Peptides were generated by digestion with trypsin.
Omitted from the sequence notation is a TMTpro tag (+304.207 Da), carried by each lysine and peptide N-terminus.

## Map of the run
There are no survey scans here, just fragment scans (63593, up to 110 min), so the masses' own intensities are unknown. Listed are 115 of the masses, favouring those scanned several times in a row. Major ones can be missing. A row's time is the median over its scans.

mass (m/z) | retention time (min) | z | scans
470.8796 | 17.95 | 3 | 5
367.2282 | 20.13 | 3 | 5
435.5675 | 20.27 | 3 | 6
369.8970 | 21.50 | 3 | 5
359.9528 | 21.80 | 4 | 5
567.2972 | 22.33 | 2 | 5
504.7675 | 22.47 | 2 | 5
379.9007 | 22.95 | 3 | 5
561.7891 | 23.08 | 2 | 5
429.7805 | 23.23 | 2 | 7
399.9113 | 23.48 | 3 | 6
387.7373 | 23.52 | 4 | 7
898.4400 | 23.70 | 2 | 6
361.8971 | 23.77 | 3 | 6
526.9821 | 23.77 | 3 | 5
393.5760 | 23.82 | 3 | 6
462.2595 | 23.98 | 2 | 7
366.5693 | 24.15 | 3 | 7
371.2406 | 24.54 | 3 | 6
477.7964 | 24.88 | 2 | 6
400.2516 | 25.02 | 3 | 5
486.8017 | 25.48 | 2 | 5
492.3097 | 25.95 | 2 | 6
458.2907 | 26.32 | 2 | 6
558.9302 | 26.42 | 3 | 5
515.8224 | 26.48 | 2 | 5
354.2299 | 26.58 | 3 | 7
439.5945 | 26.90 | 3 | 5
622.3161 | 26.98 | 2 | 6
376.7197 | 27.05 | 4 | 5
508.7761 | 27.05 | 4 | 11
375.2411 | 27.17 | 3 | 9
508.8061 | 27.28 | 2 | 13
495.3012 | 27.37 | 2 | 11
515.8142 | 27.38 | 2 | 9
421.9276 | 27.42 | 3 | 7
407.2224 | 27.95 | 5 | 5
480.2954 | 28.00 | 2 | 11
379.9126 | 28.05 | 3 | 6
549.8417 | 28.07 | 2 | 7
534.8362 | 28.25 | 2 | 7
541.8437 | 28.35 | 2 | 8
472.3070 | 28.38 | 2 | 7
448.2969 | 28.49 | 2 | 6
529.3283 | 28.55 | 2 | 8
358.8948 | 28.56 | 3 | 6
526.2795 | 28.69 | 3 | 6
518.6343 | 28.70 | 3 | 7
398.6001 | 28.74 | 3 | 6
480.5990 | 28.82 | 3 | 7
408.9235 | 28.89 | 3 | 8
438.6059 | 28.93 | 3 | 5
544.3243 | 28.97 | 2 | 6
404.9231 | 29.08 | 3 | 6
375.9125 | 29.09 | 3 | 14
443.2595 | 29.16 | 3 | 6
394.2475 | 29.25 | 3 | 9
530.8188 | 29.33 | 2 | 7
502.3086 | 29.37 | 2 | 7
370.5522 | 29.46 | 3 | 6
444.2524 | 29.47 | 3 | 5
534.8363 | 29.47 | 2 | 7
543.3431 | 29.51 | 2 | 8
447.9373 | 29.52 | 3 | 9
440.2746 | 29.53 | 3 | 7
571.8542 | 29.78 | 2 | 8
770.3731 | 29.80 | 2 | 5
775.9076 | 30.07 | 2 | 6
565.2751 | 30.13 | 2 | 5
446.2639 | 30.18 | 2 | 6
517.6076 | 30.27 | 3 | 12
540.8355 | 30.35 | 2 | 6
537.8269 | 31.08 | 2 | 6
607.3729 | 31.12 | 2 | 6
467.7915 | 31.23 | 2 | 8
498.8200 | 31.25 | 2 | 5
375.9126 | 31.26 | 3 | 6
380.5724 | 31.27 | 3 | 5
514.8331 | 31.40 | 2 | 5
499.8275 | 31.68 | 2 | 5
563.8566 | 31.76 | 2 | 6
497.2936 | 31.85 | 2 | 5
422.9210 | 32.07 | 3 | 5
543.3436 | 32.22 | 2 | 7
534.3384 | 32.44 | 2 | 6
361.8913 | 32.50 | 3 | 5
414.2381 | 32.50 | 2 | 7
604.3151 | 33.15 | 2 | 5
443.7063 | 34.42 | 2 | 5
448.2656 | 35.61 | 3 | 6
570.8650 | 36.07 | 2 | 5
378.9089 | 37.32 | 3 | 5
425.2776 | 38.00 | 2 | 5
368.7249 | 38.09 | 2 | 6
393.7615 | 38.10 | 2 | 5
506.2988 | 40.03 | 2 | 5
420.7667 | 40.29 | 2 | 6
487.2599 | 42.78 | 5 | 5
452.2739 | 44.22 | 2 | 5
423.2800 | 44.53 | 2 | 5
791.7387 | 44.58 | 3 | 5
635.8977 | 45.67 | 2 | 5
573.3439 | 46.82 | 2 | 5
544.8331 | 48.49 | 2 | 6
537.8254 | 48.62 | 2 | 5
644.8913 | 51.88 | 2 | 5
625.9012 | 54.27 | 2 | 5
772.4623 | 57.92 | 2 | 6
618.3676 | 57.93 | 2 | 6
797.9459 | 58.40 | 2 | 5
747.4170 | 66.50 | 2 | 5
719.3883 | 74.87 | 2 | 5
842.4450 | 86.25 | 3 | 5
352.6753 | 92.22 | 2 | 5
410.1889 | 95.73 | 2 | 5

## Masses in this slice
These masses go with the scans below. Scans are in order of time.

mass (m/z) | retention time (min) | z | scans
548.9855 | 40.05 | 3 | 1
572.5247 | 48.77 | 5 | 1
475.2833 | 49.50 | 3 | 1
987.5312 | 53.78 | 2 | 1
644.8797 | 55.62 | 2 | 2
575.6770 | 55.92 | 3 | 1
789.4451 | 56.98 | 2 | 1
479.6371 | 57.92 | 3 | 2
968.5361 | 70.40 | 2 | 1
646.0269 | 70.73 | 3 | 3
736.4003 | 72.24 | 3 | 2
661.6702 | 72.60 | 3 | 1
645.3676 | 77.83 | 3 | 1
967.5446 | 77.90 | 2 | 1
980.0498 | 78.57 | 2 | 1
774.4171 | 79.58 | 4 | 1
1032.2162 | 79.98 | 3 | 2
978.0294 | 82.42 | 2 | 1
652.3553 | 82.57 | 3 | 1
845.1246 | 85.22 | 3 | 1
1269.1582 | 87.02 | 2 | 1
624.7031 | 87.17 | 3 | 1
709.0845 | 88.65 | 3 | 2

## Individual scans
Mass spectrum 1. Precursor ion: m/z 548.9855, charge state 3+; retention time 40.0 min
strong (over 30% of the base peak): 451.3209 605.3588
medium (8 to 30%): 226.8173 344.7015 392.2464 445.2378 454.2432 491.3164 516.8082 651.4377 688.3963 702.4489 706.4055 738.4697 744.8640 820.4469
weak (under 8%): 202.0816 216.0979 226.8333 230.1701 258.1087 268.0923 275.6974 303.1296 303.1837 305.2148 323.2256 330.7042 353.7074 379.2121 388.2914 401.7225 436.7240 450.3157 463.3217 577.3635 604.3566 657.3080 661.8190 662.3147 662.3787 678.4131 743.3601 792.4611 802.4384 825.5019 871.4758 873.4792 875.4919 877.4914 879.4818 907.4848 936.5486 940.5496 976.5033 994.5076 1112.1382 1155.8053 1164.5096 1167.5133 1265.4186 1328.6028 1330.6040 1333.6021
Peak labels:
451.3209 → y1
275.6974 → y2(2+)
651.4377 → y3
738.4697 → y4
825.5019 → y5
392.2464 → b1
491.3164 → b2
605.3588 → b3
706.4055 → b4
820.4469 → b5
907.4848 → b6
994.5076 → b7
688.3963 → b4-18
802.4384 → b5-18
976.5033 → b7-18
463.3217 → a2
577.3635 → a3
678.4131 → a4
879.4818 → a6
202.0816 → int. NS
216.0979 → int. NT
303.1296 → int. TNS
305.2148 → tag ion
Sequence: SVNTNSSTVK (prob. 0.99)

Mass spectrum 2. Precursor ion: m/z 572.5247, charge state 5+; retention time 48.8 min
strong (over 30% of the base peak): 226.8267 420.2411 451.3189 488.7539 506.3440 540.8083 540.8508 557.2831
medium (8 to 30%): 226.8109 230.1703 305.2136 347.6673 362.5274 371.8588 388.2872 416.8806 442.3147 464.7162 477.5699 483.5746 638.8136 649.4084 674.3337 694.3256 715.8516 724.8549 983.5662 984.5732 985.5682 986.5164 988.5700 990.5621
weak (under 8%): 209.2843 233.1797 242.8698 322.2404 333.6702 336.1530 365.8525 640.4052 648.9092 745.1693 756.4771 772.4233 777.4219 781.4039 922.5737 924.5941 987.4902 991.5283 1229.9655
Peak labels:
451.3189 → y1
442.3147 → y2(2+)
506.3440 → y3(2+)
649.4084 → y6(2+)
756.4771 → y8(2+)
420.2411 → b1
488.7539 → b6(2+)
557.2831 → b7(2+)
371.8588 → b7(3+)
638.8136 → b8(2+)
674.3337 → b9(2+)
724.8549 → b10(2+)
483.5746 → b10(3+)
781.4039 → b11(2+)
640.4052 → y6-18(2+)
990.5621 → y12-18(2+)
715.8516 → b10-18(2+)
336.1530 → int. YAT
305.2136 → tag ion
Sequence: DLRDGDHYATLNTAQKK (prob. 0.99)

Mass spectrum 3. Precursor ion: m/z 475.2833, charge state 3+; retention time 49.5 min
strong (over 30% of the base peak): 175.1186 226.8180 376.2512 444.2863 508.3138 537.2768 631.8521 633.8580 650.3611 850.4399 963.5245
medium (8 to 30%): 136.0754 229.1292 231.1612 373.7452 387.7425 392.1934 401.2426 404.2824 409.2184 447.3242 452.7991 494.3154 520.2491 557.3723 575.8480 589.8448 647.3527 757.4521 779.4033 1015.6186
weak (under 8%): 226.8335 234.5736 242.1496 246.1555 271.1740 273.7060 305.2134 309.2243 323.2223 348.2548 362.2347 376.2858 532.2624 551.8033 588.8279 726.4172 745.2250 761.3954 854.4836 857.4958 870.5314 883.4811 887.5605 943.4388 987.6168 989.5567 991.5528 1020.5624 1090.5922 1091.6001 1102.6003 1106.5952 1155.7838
Peak labels:
175.1186 → y1
246.1555 → y2
409.2184 → y3
537.2768 → y4
650.3611 → y5
779.4033 → y6
850.4399 → y7
963.5245 → y8
231.1612 → b1(2+)
323.2223 → b3(2+)
387.7425 → b4(2+)
887.5605 → b5
444.2863 → b5(2+)
1015.6186 → b6
508.3138 → b6(2+)
589.8448 → b7(2+)
229.1292 → y2-17
392.1934 → y3-17
520.2491 → y4-17
761.3954 → y6-18
557.3723 → b2-17
757.4521 → b4-17
870.5314 → b5-17
242.1496 → int. LQ
136.0754 → imm. Y
305.2134 → tag ion
Sequence: RLAELQYAR (prob. 0.99)

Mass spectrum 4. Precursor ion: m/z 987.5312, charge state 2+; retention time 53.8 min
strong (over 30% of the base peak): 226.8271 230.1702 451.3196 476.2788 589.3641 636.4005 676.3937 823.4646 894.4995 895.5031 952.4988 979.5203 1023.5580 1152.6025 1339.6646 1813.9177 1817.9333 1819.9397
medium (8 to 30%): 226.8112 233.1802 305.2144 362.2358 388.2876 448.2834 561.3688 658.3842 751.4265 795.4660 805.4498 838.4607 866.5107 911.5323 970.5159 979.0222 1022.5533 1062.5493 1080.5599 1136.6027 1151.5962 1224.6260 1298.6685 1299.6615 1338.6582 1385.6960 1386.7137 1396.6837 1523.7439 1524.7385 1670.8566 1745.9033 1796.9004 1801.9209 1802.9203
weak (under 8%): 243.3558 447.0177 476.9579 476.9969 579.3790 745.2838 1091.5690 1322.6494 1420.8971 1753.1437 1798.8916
Peak labels:
451.3196 → y1
579.3790 → y2
636.4005 → y3
751.4265 → y4
838.4607 → y5
952.4988 → y6
1080.5599 → y7
1151.5962 → y8
1298.6685 → y9
1385.6960 → y10
362.2358 → b1
476.2788 → b2
589.3641 → b3
676.3937 → b4
823.4646 → b5
894.4995 → b6
1022.5533 → b7
1136.6027 → b8
1338.6582 → b10
1523.7439 → b12
1062.5493 → y7-18
658.3842 → b4-18
805.4498 → b5-18
448.2834 → a2
561.3688 → a3
795.4660 → a5
866.5107 → a6
979.0222 → p-17(2+)
305.2144 → tag ion
895.5031 → b6 M+1
979.5203 → p-17(2+) M+1
1152.6025 → y8 M+1
1299.6615 → y9 M+1
1339.6646 → b10 M+1
Sequence: GNLSFAQNSDGQK (prob. 0.99)

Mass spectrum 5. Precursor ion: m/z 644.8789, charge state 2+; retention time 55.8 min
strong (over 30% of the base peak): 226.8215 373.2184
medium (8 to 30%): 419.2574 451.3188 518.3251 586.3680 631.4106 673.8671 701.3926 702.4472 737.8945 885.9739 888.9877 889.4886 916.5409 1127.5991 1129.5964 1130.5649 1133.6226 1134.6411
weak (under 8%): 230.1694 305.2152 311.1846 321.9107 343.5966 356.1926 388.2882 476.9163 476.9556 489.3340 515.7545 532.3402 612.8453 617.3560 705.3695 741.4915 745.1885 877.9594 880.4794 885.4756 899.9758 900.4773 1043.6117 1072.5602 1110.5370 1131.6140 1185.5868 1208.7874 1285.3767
Peak labels:
373.2184 → y3
419.2574 → b1
518.3251 → b2
631.4106 → b3
702.4472 → b4
916.5409 → b6
356.1926 → y3-17
305.2152 → tag ion
Sequence: NVLAVDPTR (prob. 0.95)

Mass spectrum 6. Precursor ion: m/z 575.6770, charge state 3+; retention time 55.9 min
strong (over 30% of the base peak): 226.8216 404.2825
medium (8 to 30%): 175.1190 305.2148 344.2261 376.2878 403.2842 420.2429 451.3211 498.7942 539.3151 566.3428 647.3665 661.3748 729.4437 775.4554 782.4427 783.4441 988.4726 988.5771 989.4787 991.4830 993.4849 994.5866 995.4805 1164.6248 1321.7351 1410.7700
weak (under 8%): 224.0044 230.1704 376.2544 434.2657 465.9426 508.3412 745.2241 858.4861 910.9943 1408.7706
Peak labels:
175.1190 → y1
434.2657 → y4(2+)
498.7942 → y5(2+)
1321.7351 → y8
661.3748 → y8(2+)
404.2825 → b1
729.4437 → b4
858.4861 → b5
344.2261 → y3-17(2+)
376.2878 → a1
305.2148 → tag ion
Sequence: VPLDEYPKR (prob. 0.95)

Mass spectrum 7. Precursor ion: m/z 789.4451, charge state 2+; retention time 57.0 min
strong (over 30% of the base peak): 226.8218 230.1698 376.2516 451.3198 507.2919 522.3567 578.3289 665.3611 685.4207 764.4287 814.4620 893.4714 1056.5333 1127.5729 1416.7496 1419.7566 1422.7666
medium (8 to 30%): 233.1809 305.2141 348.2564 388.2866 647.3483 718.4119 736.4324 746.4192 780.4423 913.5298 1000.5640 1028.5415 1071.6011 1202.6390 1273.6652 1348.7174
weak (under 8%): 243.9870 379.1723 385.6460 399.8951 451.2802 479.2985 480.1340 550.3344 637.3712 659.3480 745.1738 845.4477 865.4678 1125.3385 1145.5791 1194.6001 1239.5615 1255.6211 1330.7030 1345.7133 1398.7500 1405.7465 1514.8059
Peak labels:
451.3198 → y1
522.3567 → y2
685.4207 → y3
814.4620 → y4
913.5298 → y5
1000.5640 → y6
1071.6011 → y7
1202.6390 → y8
376.2516 → b1
507.2919 → b2
578.3289 → b3
665.3611 → b4
764.4287 → b5
893.4714 → b6
1056.5333 → b7
1127.5729 → b8
647.3483 → b4-18
746.4192 → b5-18
348.2564 → a1
479.2985 → a2
550.3344 → a3
736.4324 → a5
1028.5415 → a7
780.4423 → p-18(2+)
305.2141 → tag ion
Sequence: AMASVEYAK (prob. 0.99)

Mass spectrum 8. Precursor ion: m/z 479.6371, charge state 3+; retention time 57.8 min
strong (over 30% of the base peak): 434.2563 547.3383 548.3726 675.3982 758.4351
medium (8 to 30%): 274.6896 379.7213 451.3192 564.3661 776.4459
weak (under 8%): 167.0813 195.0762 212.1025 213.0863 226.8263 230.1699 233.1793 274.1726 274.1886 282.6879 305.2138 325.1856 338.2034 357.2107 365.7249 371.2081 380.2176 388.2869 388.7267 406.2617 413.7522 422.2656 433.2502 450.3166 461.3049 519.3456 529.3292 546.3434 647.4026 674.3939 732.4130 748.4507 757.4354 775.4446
Peak labels:
451.3192 → y1
548.3726 → y2
274.6896 → y2(2+)
434.2563 → b1
547.3383 → b2
675.3982 → b3
776.4459 → b4
529.3292 → b2-18
758.4351 → b4-18
406.2617 → a1
519.3456 → a2
647.4026 → a3
748.4507 → a4
305.2138 → tag ion
Sequence: ELQTIPK (prob. 0.99)

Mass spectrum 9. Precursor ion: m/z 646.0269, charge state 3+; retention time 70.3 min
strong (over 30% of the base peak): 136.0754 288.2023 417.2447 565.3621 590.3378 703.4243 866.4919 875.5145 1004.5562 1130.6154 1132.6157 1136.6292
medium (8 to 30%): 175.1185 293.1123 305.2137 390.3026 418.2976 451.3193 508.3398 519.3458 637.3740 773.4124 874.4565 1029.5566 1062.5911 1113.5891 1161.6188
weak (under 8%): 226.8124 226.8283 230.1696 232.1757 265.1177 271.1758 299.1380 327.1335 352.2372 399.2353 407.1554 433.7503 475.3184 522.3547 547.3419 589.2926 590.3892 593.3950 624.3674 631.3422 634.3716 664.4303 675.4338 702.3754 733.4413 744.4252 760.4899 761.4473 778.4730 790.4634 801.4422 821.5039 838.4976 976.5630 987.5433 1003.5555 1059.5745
Peak labels:
451.3193 → y1
508.3398 → y2
565.3621 → y3
664.4303 → y4
778.4730 → y5
475.3184 → b2
703.4243 → b4
866.4919 → b5
1029.5566 → b6
761.4473 → y5-17
675.4338 → a4
838.4976 → a5
407.1554 → int. YEN
136.0754 → imm. Y
305.2137 → tag ion
Sequence: GIDIYYENVGGK (prob. 0.95)
Likely interfering peptide: LTALGDELR (2+, m/z 646.38): y1 175.1185, y2 288.2023, y3 417.2447, b2 519.3458, y5 589.2926, y6 702.3754, b5 760.4899, y7 773.4124, y8 874.4565, b6 875.5145, b7 1004.5562

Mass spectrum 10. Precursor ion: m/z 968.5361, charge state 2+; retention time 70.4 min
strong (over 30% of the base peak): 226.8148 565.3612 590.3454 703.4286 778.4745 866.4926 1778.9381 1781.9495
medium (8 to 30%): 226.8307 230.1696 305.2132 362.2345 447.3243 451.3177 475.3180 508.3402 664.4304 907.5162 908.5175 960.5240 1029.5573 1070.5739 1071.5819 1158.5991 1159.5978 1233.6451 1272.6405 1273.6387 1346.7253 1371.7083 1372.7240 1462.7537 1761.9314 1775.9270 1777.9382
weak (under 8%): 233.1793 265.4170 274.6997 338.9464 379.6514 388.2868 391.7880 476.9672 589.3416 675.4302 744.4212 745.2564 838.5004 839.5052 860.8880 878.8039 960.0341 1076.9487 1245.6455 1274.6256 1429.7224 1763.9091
The same neutral mass as scan 9, at another charge and at about the same time. Shared peaks include scan 9's b4, b5, b6, y1, y2, y3, y4 and y5.
Peak labels:
451.3177 → y1
508.3402 → y2
565.3612 → y3
664.4304 → y4
778.4745 → y5
907.5162 → y6
1070.5739 → y7
1233.6451 → y8
1346.7253 → y9
362.2345 → b1
475.3180 → b2
590.3454 → b3
703.4286 → b4
866.4926 → b5
1029.5573 → b6
1158.5991 → b7
1272.6405 → b8
1371.7083 → b9
447.3243 → a2
675.4302 → a4
838.5004 → a5
305.2132 → tag ion
908.5175 → y6 M+1
Sequence: GIDIYYENVGGK (prob. 0.99)

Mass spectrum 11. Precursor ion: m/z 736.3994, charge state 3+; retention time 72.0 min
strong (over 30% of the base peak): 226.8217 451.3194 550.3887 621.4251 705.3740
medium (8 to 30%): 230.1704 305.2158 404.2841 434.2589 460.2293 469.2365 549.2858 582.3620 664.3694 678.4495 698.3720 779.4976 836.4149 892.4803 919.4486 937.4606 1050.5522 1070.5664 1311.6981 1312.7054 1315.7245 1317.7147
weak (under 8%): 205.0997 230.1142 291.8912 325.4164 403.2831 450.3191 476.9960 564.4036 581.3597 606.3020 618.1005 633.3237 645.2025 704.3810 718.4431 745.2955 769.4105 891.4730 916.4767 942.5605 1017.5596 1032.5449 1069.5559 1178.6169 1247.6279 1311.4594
Peak labels:
451.3194 → y1
550.3887 → y2
678.4495 → y3
779.4976 → y4
942.5605 → y5
434.2589 → b1
549.2858 → b2
606.3020 → b3
705.3740 → b4
836.4149 → b5
937.4606 → b6
1050.5522 → b7
1178.6169 → b8
919.4486 → b6-18
1032.5449 → b7-18
1247.6279 → b9-18
230.1142 → int. TQ
305.2158 → tag ion
Sequence: EN[+0.9840]GVMTLQSYTQVK (prob. 0.99)

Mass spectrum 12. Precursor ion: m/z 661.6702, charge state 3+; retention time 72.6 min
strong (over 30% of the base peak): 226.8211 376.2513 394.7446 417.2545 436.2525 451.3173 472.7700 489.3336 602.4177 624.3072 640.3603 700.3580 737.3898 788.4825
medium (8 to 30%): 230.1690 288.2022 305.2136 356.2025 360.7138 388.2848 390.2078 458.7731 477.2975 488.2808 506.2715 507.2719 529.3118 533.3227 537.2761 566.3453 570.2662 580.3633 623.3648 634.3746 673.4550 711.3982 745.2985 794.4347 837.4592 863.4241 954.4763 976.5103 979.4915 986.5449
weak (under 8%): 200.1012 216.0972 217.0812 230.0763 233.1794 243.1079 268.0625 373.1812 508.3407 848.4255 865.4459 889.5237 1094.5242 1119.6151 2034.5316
Peak labels:
570.2662 → y4
376.2513 → b1
477.2975 → b2
640.3603 → b3
711.3982 → b4
954.4763 → b6
506.2715 → y4-64
837.4592 → y7-64
305.2136 → tag ion
Sequence: ATYAQDQFAITFM[+15.9949]R (prob. 0.90)
Likely interfering peptide: ALLADTDNQLSFTNR (3+, m/z 661.69): y3 390.2078, b2 489.3336, y4 537.2761, b3 602.4177, y5 624.3072, b4 673.4550, y6 737.3898, b5 788.4825, y7 865.4459, b6 889.5237, y8 979.4915, y9 1094.5242

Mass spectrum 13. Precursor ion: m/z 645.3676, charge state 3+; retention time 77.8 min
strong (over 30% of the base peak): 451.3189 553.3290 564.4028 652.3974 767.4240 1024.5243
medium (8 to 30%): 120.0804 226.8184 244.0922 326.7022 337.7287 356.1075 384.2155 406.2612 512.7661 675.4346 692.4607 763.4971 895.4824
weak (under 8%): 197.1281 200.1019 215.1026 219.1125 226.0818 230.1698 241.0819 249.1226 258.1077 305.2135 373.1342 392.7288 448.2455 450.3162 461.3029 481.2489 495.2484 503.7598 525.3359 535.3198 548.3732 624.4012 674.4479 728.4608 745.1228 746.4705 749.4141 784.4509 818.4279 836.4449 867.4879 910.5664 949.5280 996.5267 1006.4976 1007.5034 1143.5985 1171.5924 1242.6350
Peak labels:
451.3189 → y1
564.4028 → y2
692.4607 → y3
763.4971 → y4
910.5664 → y5
406.2612 → b1
553.3290 → b2
652.3974 → b3
767.4240 → b4
895.4824 → b5
1024.5243 → b6
1171.5924 → b7
1242.6350 → b8
674.4479 → y3-18
675.4346 → y3-17
746.4705 → y4-17
535.3198 → b2-18
749.4141 → b4-18
1007.5034 → b6-17
525.3359 → a2
624.4012 → a3
867.4879 → a5
996.5267 → a6
1143.5985 → a7
200.1019 → int. AQ
215.1026 → int. VD
219.1125 → int. FA
244.0922 → int. DQ
258.1077 → int. QE
373.1342 → int. DQE
120.0804 → imm. F
305.2135 → tag ion
Sequence: TFVDQEFAQIK (prob. 0.99)

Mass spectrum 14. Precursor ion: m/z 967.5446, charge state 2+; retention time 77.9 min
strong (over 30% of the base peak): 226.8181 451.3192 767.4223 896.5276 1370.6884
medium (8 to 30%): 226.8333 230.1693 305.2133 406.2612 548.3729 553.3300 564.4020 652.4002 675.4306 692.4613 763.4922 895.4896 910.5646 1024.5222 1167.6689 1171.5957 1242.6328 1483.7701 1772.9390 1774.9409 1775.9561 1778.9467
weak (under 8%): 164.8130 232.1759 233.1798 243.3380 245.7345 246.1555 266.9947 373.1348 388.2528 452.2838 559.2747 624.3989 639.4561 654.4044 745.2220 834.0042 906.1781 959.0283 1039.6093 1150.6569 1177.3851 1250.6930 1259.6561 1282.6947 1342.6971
The same neutral mass as scan 13, in a different charge state and at about the same time. Shared peaks include scan 13's b6, b7, b8, y1, y2, y3, y4 and y5.
Peak labels:
451.3192 → y1
564.4020 → y2
692.4613 → y3
763.4922 → y4
910.5646 → y5
1039.6093 → y6
1167.6689 → y7
1282.6947 → y8
406.2612 → b1
553.3300 → b2
652.4002 → b3
767.4223 → b4
895.4896 → b5
1024.5222 → b6
1171.5957 → b7
1242.6328 → b8
1370.6884 → b9
1483.7701 → b10
675.4306 → y3-17
624.3989 → a3
1342.6971 → a9
959.0283 → p-17(2+)
373.1348 → int. DQE
305.2133 → tag ion
Sequence: TFVDQEFAQIK (prob. 0.99)

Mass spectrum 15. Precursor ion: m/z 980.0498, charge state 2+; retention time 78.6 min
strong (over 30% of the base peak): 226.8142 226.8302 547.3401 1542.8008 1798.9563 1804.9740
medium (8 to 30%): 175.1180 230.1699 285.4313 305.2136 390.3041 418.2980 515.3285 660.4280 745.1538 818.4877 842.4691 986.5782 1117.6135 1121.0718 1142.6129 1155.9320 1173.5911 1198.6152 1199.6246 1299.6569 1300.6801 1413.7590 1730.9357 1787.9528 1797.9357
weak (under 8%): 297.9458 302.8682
Peak labels:
175.1180 → y1
515.3285 → y4
842.4691 → y7
1198.6152 → y11
1299.6569 → y12
418.2980 → b1
547.3401 → b2
660.4280 → b3
818.4877 → b5
986.5782 → b7
1117.6135 → b8
390.3041 → a1
305.2136 → tag ion
1199.6246 → y11 M+1
Sequence: IEITGPAMPTEVQLR (prob. 0.99)

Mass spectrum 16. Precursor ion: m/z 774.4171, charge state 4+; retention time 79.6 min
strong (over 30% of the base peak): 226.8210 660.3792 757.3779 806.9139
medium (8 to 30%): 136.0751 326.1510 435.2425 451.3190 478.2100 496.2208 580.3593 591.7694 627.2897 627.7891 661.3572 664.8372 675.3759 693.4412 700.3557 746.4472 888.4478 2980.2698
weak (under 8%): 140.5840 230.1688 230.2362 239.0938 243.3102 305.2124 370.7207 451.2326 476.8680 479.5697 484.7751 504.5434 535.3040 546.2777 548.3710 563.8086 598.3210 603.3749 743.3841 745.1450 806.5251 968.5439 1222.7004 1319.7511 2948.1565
Peak labels:
451.3190 → y1
580.3593 → y2
693.4412 → y3
806.5251 → y4
1222.7004 → y8
1319.7511 → y9
660.3792 → y9(2+)
603.3749 → b3
370.7207 → b4(2+)
435.2425 → b5(2+)
968.5439 → b6
484.7751 → b6(2+)
535.3040 → b7(2+)
563.8086 → b8(2+)
664.8372 → b10(2+)
700.3557 → b11(2+)
757.3779 → b12(2+)
806.9139 → b13(2+)
888.4478 → b14(2+)
598.3210 → b9-18(2+)
326.1510 → int. PPM
136.0751 → imm. Y
305.2124 → tag ion
Sequence: QLGHEVTGSDANVYPPMSTLLEK (prob. 0.98)

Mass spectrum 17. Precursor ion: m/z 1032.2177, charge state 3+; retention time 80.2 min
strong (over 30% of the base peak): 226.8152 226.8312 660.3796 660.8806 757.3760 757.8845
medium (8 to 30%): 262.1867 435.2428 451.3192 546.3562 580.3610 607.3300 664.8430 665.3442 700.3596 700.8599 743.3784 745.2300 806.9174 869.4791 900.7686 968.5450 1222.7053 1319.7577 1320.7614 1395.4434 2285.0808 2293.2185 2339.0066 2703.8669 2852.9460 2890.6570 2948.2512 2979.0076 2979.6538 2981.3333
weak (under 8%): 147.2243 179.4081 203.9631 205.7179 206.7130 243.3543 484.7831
Same neutral mass as scan 16, at another charge. The peaks in common include scan 16's b11(2+), b12(2+), b13(2+), y1, y2, y8, y9 and y9(2+).
Peak labels:
451.3192 → y1
580.3610 → y2
1222.7053 → y8
1319.7577 → y9
660.3796 → y9(2+)
546.3562 → b2
869.4791 → b5
435.2428 → b5(2+)
968.5450 → b6
484.7831 → b6(2+)
607.3300 → b9(2+)
664.8430 → b10(2+)
700.3596 → b11(2+)
757.3760 → b12(2+)
806.9174 → b13(2+)
660.8806 → y9(2+) M+1
665.3442 → b10(2+) M+1
700.8599 → b11(2+) M+1
757.8845 → b12(2+) M+1
1320.7614 → y9 M+1
Sequence: QLGHEVTGSDANVYPPMSTLLEK (prob. 0.98)

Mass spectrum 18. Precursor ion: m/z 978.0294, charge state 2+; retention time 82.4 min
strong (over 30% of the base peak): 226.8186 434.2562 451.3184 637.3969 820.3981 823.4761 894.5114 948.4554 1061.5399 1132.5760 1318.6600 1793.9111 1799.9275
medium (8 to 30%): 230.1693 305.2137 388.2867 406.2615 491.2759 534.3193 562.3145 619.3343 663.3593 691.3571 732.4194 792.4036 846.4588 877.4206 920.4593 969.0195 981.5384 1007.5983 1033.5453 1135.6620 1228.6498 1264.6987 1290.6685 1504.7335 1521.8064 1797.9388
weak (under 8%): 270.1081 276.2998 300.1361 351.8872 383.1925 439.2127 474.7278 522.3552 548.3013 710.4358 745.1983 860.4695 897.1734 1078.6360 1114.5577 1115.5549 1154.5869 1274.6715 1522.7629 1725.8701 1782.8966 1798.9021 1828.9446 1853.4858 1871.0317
Peak labels:
451.3184 → y1
637.3969 → y2
823.4761 → y3
894.5114 → y4
1007.5983 → y5
1078.6360 → y6
1135.6620 → y7
1264.6987 → y8
1521.8064 → y11
434.2562 → b1
491.2759 → b2
562.3145 → b3
691.3571 → b4
820.3981 → b5
877.4206 → b6
948.4554 → b7
1061.5399 → b8
1132.5760 → b9
1318.6600 → b10
1504.7335 → b11
1114.5577 → b9-18
406.2615 → a1
534.3193 → a3
663.3593 → a4
792.4036 → a5
920.4593 → a7
1033.5453 → a8
1290.6685 → a10
969.0195 → p-18(2+)
305.2137 → tag ion
1115.5549 → b9-18 M+1
Sequence: EGAEEGALAWWK (prob. 0.99)

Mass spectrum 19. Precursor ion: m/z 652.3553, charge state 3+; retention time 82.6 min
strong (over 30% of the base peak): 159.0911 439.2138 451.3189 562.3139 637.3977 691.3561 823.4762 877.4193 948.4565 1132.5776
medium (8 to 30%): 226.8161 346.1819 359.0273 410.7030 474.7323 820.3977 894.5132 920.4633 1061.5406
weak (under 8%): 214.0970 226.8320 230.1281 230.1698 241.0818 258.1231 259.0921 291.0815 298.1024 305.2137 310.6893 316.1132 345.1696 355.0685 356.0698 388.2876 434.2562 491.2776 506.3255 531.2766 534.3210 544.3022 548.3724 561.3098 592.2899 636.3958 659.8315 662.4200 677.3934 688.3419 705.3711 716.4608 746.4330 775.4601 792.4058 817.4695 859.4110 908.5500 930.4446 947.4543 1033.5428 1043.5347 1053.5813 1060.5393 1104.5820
Same neutral mass as scan 18, in a different charge state and at about the same time. Recurring here: that scan's b6, b7, b8, b9, y1, y2, y3 and y4.
Peak labels:
451.3189 → y1
637.3977 → y2
823.4762 → y3
894.5132 → y4
434.2562 → b1
491.2776 → b2
562.3139 → b3
691.3561 → b4
820.3977 → b5
877.4193 → b6
948.4565 → b7
1061.5406 → b8
1132.5776 → b9
310.6893 → y2-17(2+)
544.3022 → b3-18
859.4110 → b6-18
930.4446 → b7-18
1043.5347 → b8-18
534.3210 → a3
792.4058 → a5
920.4633 → a7
1033.5428 → a8
1104.5820 → a9
230.1281 → int. AW-28
241.0818 → int. EE-18
258.1231 → int. AW
259.0921 → int. EE
298.1024 → int. EEG-18
316.1132 → int. EEG
159.0911 → imm. W
305.2137 → tag ion
Sequence: EGAEEGALAWWK (prob. 0.99)

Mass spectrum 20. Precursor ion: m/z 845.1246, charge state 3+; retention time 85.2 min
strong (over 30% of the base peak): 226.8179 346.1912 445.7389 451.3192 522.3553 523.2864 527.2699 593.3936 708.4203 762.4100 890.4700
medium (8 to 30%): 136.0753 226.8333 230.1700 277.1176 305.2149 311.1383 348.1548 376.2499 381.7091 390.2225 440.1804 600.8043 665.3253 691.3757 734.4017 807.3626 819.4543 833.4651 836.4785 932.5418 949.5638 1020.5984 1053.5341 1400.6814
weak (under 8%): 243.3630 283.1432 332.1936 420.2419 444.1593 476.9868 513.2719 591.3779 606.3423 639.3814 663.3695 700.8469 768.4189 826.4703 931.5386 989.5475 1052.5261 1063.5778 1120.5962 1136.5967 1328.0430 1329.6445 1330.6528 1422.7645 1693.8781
Peak labels:
451.3192 → y1
522.3553 → y2
593.3936 → y3
708.4203 → y4
836.4785 → y5
949.5638 → y6
1020.5984 → y7
376.2499 → b1
523.2864 → b2
691.3757 → b4
762.4100 → b5
890.4700 → b6
1053.5341 → b7
1329.6445 → b9
1400.6814 → b10
819.4543 → y5-17
932.5418 → y6-17
826.4703 → b6-64
1136.5967 → b8-64
277.1176 → int. FE
283.1432 → int. YF-28
311.1383 → int. YF
348.1548 → int. FEA
440.1804 → int. YFE
136.0753 → imm. Y
305.2149 → tag ion
1330.6528 → b9 M+1
Sequence: AM[+15.9949]PAAQYFEAIALQDAAK (prob. 0.99)

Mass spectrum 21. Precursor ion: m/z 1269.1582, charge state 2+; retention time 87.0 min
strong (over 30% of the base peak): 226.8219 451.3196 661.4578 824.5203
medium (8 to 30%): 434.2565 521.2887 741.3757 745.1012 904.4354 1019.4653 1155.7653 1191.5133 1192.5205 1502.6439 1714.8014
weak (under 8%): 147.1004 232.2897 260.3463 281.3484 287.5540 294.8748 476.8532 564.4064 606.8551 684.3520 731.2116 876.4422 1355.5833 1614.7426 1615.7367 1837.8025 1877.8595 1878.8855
Peak labels:
451.3196 → y1
564.4064 → y2
661.4578 → y3
824.5203 → y4
434.2565 → b1
521.2887 → b2
684.3520 → b3
741.3757 → b4
904.4354 → b5
1019.4653 → b6
1191.5133 → b8
1614.7426 → b11
876.4422 → a5
1192.5205 → b8 M+1
1615.7367 → b11 M+1
Sequence: ESYGYN[+0.9840]GDYFLVYPIK (prob. 0.99)

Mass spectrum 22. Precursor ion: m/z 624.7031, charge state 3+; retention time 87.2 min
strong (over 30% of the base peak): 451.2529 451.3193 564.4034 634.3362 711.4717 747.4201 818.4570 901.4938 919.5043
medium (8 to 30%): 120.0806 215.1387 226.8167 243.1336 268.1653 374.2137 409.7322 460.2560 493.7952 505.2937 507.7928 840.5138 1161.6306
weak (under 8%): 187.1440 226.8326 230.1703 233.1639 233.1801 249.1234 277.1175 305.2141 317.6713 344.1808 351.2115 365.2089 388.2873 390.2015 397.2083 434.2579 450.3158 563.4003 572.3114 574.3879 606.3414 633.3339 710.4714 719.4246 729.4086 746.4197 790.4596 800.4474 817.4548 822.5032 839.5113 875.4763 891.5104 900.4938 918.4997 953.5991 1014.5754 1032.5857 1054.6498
Peak labels:
451.3193 → y1
564.4034 → y2
711.4717 → y3
840.5138 → y4
953.5991 → y5
1054.6498 → y6
434.2579 → b1
505.2937 → b2
634.3362 → b3
747.4201 → b4
818.4570 → b5
919.5043 → b6
1032.5857 → b7
1161.6306 → b8
822.5032 → y4-18
729.4086 → b4-18
800.4474 → b5-18
901.4938 → b6-18
1014.5754 → b7-18
606.3414 → a3
719.4246 → a4
790.4596 → a5
891.5104 → a6
187.1440 → int. TL-28
215.1387 → int. TL
243.1336 → int. EL
249.1234 → int. EF-28
277.1175 → int. EF
344.1808 → int. TLE
390.2015 → int. LEF
120.0806 → imm. F
305.2141 → tag ion
Sequence: EAELATLEFLK (prob. 0.99)

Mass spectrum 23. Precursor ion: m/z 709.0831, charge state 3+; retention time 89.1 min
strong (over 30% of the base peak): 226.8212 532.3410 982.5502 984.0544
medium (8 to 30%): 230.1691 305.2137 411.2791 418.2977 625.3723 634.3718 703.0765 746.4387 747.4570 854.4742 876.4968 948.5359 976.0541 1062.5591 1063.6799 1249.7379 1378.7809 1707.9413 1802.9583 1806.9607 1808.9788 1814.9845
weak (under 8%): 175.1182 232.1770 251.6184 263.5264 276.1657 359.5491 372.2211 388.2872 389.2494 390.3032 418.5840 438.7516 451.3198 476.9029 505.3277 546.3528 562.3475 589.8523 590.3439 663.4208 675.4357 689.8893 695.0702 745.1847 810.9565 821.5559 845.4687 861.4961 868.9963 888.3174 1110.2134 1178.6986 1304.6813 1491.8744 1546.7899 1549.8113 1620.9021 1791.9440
Peak labels:
175.1182 → y1
276.1657 → y2
389.2494 → y3
821.5559 → y4
411.2791 → y4(2+)
1063.6799 → y6
532.3410 → y6(2+)
1178.6986 → y7
589.8523 → y7(2+)
1249.7379 → y8
625.3723 → y8(2+)
1378.7809 → y9
689.8893 → y9(2+)
1491.8744 → y10
746.4387 → y10(2+)
1620.9021 → y11
810.9565 → y11(2+)
1707.9413 → y12
854.4742 → y12(2+)
418.2977 → b1
505.3277 → b2
634.3718 → b3
747.4570 → b4
876.4968 → b5
1062.5591 → b7
1304.6813 → b9
868.9963 → b10(2+)
976.0541 → b12(2+)
372.2211 → y3-17
845.4687 → y12-18(2+)
390.3032 → a1
703.0765 → p-18(3+)
562.3475 → int. EK
675.4357 → int. LEK
305.2137 → tag ion
Sequence: ISEIEADLEKLTR (prob. 0.99)

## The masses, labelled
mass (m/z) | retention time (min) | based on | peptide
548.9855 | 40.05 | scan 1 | SVNTNSSTVK
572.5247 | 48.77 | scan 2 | DLRDGDHYATLNTAQKK
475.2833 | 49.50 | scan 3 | RLAELQYAR
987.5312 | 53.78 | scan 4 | GNLSFAQNSDGQK
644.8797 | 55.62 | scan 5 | NVLAVDPTR
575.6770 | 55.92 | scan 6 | VPLDEYPKR
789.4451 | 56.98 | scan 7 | AMASVEYAK
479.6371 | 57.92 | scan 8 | ELQTIPK
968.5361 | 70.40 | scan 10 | GIDIYYENVGGK
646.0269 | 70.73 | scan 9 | GIDIYYENVGGK
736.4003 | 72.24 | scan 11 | EN[+0.9840]GVMTLQSYTQVK
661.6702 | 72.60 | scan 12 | ATYAQDQFAITFM[+15.9949]R
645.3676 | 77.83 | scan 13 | TFVDQEFAQIK
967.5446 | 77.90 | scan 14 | TFVDQEFAQIK
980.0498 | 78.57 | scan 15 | IEITGPAMPTEVQLR
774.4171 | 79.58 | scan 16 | QLGHEVTGSDANVYPPMSTLLEK
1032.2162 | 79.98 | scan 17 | QLGHEVTGSDANVYPPMSTLLEK
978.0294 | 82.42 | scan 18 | EGAEEGALAWWK
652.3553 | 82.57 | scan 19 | EGAEEGALAWWK
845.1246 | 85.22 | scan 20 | AM[+15.9949]PAAQYFEAIALQDAAK
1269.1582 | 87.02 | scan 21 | ESYGYN[+0.9840]GDYFLVYPIK
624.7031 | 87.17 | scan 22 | EAELATLEFLK
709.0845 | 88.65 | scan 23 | ISEIEADLEKLTR